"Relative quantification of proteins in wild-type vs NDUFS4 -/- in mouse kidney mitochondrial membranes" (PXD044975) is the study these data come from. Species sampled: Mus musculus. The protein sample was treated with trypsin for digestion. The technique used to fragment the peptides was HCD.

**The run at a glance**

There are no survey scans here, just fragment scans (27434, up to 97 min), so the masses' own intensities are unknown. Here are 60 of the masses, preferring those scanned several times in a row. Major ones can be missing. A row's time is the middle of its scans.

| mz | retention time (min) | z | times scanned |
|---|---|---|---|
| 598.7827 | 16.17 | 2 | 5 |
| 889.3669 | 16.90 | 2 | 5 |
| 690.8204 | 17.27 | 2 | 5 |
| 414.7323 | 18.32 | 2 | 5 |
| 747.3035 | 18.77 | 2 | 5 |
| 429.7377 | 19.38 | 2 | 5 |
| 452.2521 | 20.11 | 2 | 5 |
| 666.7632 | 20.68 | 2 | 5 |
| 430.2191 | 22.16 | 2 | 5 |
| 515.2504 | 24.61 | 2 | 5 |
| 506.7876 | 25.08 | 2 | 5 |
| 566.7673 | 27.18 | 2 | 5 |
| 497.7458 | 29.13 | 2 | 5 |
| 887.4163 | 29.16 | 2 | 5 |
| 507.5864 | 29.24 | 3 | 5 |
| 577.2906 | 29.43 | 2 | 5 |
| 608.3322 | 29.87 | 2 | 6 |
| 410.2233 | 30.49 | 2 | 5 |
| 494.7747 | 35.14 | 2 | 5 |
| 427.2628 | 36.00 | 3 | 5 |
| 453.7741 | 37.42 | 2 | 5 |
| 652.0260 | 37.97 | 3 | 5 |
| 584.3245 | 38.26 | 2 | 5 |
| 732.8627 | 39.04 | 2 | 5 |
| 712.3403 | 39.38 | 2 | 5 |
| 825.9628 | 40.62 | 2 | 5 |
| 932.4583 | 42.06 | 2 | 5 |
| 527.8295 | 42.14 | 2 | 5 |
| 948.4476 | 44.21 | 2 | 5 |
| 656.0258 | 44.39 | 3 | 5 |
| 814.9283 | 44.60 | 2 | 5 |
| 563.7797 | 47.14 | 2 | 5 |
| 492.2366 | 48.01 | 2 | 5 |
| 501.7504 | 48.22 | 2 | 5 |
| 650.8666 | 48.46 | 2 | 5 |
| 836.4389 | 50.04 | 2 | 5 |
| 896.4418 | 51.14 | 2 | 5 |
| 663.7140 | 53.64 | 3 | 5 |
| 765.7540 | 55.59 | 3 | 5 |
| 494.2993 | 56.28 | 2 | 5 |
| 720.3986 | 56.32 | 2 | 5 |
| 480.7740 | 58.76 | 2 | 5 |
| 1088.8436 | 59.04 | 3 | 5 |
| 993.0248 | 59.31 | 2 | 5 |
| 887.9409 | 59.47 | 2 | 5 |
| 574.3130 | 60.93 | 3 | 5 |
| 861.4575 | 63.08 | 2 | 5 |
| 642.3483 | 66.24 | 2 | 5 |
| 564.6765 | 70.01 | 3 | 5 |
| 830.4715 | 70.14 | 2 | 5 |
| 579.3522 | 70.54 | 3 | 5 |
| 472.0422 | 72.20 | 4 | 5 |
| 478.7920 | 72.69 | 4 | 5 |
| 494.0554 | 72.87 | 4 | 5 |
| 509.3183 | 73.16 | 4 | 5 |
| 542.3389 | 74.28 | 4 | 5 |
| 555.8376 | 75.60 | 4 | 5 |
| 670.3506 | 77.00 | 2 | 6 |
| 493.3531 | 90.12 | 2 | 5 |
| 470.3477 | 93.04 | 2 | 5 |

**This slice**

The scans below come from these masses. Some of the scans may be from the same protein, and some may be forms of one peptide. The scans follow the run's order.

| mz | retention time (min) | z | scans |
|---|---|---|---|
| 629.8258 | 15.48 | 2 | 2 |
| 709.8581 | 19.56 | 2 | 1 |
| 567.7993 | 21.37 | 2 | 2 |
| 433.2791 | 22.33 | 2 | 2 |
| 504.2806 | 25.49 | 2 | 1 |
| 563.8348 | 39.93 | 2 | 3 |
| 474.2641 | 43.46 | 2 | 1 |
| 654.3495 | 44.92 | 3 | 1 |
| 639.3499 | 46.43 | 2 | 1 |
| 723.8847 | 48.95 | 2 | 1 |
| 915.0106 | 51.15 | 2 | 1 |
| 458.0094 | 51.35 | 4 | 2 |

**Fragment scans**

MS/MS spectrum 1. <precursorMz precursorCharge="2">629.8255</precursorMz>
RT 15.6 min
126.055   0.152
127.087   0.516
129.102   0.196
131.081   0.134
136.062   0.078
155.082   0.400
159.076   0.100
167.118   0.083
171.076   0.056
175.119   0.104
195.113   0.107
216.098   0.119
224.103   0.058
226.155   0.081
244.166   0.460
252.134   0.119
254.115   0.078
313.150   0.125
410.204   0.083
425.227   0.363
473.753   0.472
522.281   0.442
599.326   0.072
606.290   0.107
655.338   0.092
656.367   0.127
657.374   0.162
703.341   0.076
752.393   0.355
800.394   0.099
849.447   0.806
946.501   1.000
Peptide: SAGPPPPGAGPEPK
Match confidence: 99%
Explained peaks: 127.087 int GP-28, 129.102 y(1)-18, 131.081 a(2), 155.082 int GP, 159.076 b(2), 167.118 int PP-28, 195.113 int PP, 216.098 b(3), 226.155 y(2)-18, 244.166 y(2), 252.134 int GPP, 313.150 b(4), 410.204 b(5), 425.227 y(9)^2, 473.753 y(10)^2, 522.281 y(11)^2, 655.338 y(7), 752.393 y(8), 849.447 y(9), 946.501 y(10)

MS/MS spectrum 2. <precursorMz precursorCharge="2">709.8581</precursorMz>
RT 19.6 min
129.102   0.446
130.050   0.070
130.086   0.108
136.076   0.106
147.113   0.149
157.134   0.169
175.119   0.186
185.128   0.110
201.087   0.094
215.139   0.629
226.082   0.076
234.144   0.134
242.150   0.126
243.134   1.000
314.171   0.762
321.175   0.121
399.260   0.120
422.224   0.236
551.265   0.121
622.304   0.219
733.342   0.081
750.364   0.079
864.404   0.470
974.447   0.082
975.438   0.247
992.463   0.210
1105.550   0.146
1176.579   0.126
Peptide: LEALQNQAETSSK
Match confidence: 99%
Explained peaks: 129.102 y(1)-18, 130.086 y(1)-17, 147.113 y(1), 157.134 int AL-28, 185.128 int AL, 201.087 int EA, 215.139 a(2), 234.144 y(2), 242.150 int LQ, 243.134 b(2), 314.171 b(3), 321.175 y(3), 422.224 y(4), 551.265 y(5), 622.304 y(6), 733.342 y(7)-17, 750.364 y(7), 864.404 y(8), 974.447 y(9)-18, 975.438 y(9)-17, 992.463 y(9), 1105.550 y(10), 1176.579 y(11)

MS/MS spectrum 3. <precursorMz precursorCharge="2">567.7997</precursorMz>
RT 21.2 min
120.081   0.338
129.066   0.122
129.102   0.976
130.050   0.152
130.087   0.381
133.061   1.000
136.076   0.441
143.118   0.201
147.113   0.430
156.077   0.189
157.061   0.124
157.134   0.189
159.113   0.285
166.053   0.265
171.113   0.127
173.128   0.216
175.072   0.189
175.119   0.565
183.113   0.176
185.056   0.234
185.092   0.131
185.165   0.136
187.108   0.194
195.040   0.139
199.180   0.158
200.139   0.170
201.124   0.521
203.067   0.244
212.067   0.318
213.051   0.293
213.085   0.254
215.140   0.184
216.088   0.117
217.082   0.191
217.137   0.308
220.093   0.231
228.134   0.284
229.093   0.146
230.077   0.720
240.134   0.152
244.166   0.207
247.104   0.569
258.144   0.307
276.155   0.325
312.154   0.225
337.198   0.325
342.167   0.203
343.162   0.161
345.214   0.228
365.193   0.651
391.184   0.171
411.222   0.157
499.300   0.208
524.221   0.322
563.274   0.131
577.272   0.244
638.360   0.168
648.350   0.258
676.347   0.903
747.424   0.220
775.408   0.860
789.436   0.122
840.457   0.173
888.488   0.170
Peptide: VAGHPDVVINN
Match confidence: 99%
Explained peaks: 133.061 y(1), 143.118 a(2), 171.113 b(2), 200.139 a(3), 228.134 b(3), 229.093 y(2)-18, 230.077 y(2)-17, 247.104 y(2), 312.154 int PDV, 337.198 a(4), 343.162 y(3)-17, 365.193 b(4), 411.222 int PDVV, 577.272 b(6), 648.350 a(7), 676.347 b(7), 775.408 b(8), 888.488 b(9)

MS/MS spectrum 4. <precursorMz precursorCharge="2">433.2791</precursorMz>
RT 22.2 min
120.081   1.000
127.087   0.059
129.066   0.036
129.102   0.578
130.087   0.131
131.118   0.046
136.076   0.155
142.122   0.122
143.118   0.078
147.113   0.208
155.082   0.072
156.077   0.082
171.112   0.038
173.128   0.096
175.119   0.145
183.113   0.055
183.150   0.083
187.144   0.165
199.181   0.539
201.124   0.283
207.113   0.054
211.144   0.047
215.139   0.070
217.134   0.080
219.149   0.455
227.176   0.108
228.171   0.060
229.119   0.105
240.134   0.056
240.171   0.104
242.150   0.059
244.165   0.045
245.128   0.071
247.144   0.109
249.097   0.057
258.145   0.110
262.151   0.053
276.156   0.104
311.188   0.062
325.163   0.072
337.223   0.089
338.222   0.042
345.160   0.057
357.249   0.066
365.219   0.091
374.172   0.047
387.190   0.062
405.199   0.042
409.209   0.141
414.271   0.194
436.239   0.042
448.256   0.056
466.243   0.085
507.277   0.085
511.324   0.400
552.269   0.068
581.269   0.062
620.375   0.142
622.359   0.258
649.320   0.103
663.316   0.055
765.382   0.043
Peptide: IIQPGPIK
Match confidence: 99%
Explained peaks: 129.102 y(1)-18, 130.087 y(1)-17, 147.113 y(1), 199.181 a(2), 227.176 b(2), 337.223 b(3)-18, 357.249 y(3), 365.219 int PGPI, 414.271 y(4), 511.324 y(5), 622.359 y(6)-17

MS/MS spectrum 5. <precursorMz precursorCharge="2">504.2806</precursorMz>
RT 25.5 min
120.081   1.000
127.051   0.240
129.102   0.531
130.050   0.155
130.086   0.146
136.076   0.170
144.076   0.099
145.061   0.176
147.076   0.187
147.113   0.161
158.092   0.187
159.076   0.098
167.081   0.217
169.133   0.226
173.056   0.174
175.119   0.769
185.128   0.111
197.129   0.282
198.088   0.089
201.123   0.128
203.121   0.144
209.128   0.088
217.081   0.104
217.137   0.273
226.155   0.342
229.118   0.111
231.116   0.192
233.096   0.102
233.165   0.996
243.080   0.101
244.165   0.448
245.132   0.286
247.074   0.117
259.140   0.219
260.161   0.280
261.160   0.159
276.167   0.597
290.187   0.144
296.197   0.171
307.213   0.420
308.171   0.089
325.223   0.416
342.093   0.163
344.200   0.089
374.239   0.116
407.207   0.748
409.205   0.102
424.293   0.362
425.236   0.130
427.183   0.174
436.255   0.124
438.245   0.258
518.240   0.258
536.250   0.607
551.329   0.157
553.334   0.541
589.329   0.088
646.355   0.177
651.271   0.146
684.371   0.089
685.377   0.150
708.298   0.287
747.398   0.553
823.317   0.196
Peptide: FITGGGTGLGK
Match confidence: 85%
Explained peaks: 120.081 imm. F, 129.102 y(1)-18, 130.086 y(1)-17, 147.113 y(1), 233.165 a(2), 261.160 b(2), 344.200 b(3)-18, 374.239 y(4), 589.329 y(7), 646.355 y(8), 747.398 y(9)

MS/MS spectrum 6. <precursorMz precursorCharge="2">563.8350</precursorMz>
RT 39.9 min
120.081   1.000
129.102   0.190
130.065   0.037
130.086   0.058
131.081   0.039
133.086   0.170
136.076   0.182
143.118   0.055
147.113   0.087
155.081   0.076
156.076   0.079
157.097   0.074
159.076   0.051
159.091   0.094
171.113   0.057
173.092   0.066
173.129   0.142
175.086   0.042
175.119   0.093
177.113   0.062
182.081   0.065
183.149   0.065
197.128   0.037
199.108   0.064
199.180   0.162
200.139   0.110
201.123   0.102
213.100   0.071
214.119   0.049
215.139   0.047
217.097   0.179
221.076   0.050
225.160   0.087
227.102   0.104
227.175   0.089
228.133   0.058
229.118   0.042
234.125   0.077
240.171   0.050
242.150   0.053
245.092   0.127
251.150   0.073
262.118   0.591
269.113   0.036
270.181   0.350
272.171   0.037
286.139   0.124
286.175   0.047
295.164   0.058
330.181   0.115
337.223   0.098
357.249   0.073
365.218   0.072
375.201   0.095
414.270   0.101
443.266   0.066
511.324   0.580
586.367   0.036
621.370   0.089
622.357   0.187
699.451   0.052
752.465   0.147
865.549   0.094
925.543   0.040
Relative to scan 4, the neutral mass is about 261.11 Da heavier. Shared peaks include scan 4's y(1), y(3), y(4) and y(5).
Peptide: FNIIQPGPIK
Match confidence: 99%
Explained peaks: 120.081 imm. F, 129.102 y(1)-18, 130.086 y(1)-17, 147.113 y(1), 155.081 int PG, 199.180 int II-28, 200.139 int NI-28, 227.175 int II, 228.133 int NI, 234.125 a(2), 242.150 int IQ, 245.092 b(2)-17, 262.118 b(2), 357.249 y(3), 365.218 int PGPI, 375.201 b(3), 414.270 y(4), 511.324 y(5), 622.357 y(6)-17, 752.465 y(7), 865.549 y(8)

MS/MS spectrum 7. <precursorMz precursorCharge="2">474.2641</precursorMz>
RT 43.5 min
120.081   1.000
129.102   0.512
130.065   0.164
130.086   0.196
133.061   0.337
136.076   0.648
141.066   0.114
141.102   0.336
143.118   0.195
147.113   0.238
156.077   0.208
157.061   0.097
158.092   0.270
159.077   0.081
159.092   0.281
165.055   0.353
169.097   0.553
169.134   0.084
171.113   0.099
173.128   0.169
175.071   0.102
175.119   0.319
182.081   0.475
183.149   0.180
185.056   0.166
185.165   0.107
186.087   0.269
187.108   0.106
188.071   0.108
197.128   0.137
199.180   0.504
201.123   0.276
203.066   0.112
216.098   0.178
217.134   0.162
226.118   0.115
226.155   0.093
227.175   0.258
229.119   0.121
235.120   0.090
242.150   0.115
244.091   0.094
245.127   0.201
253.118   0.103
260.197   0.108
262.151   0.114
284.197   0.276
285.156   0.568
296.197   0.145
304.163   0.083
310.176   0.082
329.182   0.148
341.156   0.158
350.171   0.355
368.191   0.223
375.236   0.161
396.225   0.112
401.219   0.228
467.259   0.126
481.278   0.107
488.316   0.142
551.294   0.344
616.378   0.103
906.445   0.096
Peptide: NAVITVPAY
Match confidence: 99%
Explained peaks: 136.076 imm. Y, 158.092 a(2), 182.081 y(1), 186.087 b(2), 253.118 y(2), 285.156 b(3), 350.171 y(3), 481.278 b(5)-18

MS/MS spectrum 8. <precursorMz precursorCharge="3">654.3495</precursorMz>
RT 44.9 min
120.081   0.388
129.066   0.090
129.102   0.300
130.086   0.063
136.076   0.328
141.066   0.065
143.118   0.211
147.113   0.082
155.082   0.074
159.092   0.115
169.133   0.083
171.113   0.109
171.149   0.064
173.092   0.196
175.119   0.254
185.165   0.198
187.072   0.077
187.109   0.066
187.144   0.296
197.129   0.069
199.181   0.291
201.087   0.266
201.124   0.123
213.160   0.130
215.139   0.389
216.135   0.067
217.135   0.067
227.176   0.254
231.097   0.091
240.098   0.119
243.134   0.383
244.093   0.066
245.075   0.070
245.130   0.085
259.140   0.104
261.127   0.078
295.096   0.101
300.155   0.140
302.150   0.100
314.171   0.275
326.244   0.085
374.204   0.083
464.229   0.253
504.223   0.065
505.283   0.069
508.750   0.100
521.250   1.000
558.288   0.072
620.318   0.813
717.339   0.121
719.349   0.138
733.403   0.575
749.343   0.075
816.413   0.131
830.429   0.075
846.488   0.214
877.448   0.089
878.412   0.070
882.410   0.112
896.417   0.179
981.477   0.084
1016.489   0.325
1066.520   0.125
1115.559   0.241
Peptide: AEVSKSDIGEVILVGGMTR
Match confidence: 99%
Explained peaks: 143.118 int IG-28, 171.113 int IG, 173.092 a(2), 175.119 y(1), 185.165 int VI-28, 187.072 int GE, 187.109 int VS, 199.181 int IL-28, 201.087 b(2), 213.160 int VI, 216.135 int SK, 227.176 int IL, 259.140 y(2)-17, 261.127 y(5)^2, 300.155 b(3), 302.150 y(6)-17^2, 326.244 int VIL, 464.229 y(4), 504.223 y(5)-17, 508.750 b(10)^2, 521.250 y(5), 558.288 b(11)^2, 620.318 y(6), 717.339 b(7), 733.403 y(7), 830.429 b(8), 846.488 y(8), 1016.489 b(10), 1115.559 b(11)

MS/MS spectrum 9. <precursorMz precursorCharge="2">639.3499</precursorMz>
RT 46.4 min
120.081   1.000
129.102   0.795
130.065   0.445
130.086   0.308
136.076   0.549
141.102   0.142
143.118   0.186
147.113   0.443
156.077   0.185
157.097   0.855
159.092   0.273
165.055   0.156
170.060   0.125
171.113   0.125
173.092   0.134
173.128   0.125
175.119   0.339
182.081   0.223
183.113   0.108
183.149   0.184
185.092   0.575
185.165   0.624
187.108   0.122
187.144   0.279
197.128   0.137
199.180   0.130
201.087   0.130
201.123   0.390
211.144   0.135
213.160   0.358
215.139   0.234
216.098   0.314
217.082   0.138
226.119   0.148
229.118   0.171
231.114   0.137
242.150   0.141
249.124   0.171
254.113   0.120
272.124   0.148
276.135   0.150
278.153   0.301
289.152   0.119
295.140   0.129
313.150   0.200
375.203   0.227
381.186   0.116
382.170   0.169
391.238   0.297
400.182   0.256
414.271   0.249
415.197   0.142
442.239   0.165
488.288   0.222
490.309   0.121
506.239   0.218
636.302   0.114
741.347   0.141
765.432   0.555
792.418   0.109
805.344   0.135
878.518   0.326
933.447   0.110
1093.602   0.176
Peptide: SPSQIGAFVLMK
Match confidence: 99%
Explained peaks: 120.081 imm. F, 129.102 y(1)-18, 130.086 y(1)-17, 147.113 y(1), 157.097 a(2), 185.092 b(2), 242.150 int IGA, 254.113 b(3)-18, 272.124 b(3), 276.135 int GAF, 278.153 y(2), 295.140 int PSQ-18, 313.150 int PSQ, 375.203 int GAFV, 382.170 b(4)-18, 391.238 y(3), 400.182 b(4), 490.309 y(4), 765.432 y(7), 878.518 y(8), 1093.602 y(10)

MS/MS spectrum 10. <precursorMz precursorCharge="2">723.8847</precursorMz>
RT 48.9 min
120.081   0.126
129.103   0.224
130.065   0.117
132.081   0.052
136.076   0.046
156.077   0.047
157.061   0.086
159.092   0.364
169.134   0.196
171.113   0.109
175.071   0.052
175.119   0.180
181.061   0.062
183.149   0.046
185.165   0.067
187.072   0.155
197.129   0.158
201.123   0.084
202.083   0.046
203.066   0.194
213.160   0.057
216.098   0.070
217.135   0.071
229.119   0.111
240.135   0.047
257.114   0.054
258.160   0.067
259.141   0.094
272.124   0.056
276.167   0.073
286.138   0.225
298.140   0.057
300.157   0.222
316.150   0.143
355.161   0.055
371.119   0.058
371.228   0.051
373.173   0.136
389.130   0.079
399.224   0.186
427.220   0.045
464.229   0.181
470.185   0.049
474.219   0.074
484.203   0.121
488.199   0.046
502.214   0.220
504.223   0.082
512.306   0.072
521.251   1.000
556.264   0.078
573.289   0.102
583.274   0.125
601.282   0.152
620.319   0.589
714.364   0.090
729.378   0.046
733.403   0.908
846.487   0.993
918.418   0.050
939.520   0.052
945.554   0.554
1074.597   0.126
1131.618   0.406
Against scan 8, the neutral mass is about 514.27 Da lighter. Recurring here: scan 8's y(1), y(4), y(5), y(6), y(7) and y(8). Moved by the same mass: that scan's b(7) to 203.066 (b(2) here), b(8) to 316.150 (b(3) here), b(10) to 502.214 (b(5) here), b(11) to 601.282 (b(6) here).
Peptide: SDIGEVILVGGMTR
Match confidence: 99%
Explained peaks: 171.113 int IG, 175.071 a(2), 175.119 y(1), 185.165 int VI-28, 187.072 int GE, 201.123 int DI-28, 203.066 b(2), 213.160 int VI, 229.119 int DI, 259.141 y(2)-17, 276.167 y(2), 286.138 int DIG, 298.140 b(3)-18, 300.157 int IGE, 316.150 b(3), 355.161 b(4)-18, 373.173 b(4), 399.224 int IGEV, 464.229 y(4), 474.219 a(5), 484.203 b(5)-18, 502.214 b(5), 504.223 y(5)-17, 521.251 y(5), 573.289 a(6), 583.274 b(6)-18, 601.282 b(6), 620.319 y(6), 714.364 b(7), 733.403 y(7), 846.487 y(8), 945.554 y(9), 1074.597 y(10), 1131.618 y(11)

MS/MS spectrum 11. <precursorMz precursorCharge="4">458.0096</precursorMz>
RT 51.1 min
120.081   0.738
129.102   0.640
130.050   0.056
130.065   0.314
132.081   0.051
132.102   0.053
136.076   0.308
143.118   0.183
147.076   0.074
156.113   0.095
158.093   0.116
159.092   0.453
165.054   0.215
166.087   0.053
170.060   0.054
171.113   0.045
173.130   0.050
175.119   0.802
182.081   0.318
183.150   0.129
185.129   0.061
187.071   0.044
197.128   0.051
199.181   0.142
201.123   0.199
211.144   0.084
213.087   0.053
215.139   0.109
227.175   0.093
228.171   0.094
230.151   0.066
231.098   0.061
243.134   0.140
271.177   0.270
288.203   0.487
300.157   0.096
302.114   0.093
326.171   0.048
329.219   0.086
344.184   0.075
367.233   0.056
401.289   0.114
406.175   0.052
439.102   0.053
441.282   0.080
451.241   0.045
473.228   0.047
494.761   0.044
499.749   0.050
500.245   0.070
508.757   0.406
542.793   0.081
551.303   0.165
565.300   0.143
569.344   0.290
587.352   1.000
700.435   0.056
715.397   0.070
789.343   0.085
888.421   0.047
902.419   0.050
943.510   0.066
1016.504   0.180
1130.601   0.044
Peptide: KVTKEEWDIIEGLIR
Match confidence: 99%
Explained peaks: 143.118 int GL-28, 158.093 y(1)-17, 159.092 imm. W, 171.113 int GL, 173.130 int VT-28, 175.119 y(1), 187.071 int EG, 199.181 int II-28, 201.123 int VT, 211.144 b(2)-17, 215.139 int IE-28, 227.175 int II, 228.171 b(2), 230.151 int TK, 243.134 int IE, 271.177 y(2)-17, 288.203 y(2), 300.157 int IEG, 302.114 int WD, 329.219 b(3), 401.289 y(3), 441.282 y(4)-17, 451.241 b(7)^2, 499.749 b(8)-18^2, 500.245 b(8)-17^2, 508.757 b(8)^2, 565.300 b(9)^2, 569.344 y(5)-18, 587.352 y(5), 700.435 y(6), 715.397 b(6), 1016.504 b(8)

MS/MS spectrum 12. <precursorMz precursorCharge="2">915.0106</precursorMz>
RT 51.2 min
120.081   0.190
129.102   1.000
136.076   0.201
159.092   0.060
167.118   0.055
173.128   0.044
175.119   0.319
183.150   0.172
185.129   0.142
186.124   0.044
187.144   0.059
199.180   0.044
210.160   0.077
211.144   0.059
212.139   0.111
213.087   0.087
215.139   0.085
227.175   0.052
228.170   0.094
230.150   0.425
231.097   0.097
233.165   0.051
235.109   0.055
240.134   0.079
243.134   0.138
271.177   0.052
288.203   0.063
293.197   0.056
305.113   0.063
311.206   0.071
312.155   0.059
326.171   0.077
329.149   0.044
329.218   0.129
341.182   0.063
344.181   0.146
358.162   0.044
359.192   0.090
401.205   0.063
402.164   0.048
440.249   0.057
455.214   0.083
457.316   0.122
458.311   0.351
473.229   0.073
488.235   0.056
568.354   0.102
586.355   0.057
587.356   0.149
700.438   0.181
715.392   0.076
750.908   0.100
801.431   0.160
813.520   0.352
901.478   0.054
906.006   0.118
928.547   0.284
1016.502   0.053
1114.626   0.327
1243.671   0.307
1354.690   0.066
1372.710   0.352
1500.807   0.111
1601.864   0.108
Same neutral mass as scan 11, in a different charge state and at about the same time. The peaks in common include that scan's b(2), b(3), b(6), b(8), y(1), y(2), y(5) and y(6).
Peptide: KVTKEEWDIIEGLIR
Match confidence: 99%
Explained peaks: 159.092 imm. W, 175.119 y(1), 199.180 int II-28, 210.160 b(2)-18, 211.144 b(2)-17, 212.139 int TK-18, 215.139 int IE-28, 227.175 int II, 228.170 b(2), 230.150 int TK, 243.134 int IE, 271.177 y(2)-17, 288.203 y(2), 311.206 b(3)-18, 329.218 b(3), 341.182 int TKE-18, 359.192 int TKE, 457.316 b(4), 458.311 y(4), 488.235 int TKEE, 586.355 b(5), 587.356 y(5), 700.438 y(6), 715.392 b(6), 750.908 y(12)^2, 801.431 y(13)^2, 813.520 y(7), 901.478 b(7), 906.006 parent-18^2, 928.547 y(8), 1016.502 b(8), 1114.626 y(9), 1243.671 y(10), 1354.690 b(11)-17, 1372.710 y(11), 1500.807 y(12), 1601.864 y(13)

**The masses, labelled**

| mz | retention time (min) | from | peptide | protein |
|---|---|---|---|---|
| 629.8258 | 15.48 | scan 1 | SAGPPPPGAGPEPK | Sco1 |
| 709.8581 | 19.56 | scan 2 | LEALQNQAETSSK | Trap1 |
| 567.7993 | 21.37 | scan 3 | VAGHPDVVINN | Decr1 |
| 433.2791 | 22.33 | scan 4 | IIQPGPIK | Decr1 |
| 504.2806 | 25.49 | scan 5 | FITGGGTGLGK | Decr1 |
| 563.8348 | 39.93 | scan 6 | FNIIQPGPIK | Decr1 |
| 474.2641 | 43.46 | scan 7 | NAVITVPAY | Hspa9 (or a close relative) |
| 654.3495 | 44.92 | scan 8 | AEVSKSDIGEVILVGGMTR | Hspa9 |
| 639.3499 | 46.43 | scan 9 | SPSQIGAFVLMK | Hspa9 |
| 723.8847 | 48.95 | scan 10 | SDIGEVILVGGMTR | Hspa9 |
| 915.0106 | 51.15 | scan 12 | KVTKEEWDIIEGLIR | Decr1 |
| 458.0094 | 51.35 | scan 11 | KVTKEEWDIIEGLIR | Decr1 |

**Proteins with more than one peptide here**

- Scans 3, 4, 5, 6, 11 and 12: 5 peptides of 2,4-dienoyl-CoA reductase [(3E)-enoyl-CoA-producing], mitochondrial (Decr1, Q9CQ62). These scans cover residues 63-73, 134-144, 235-244 and 316-330 of its 335 residues.
- Scans 7, 8, 9 and 10: 4 peptides of Stress-70 protein, mitochondrial (Hspa9, P38647). These scans cover residues 162-173, 188-196 and 373-391 of its 679 residues. 1 of the peptides could also come from a close relative.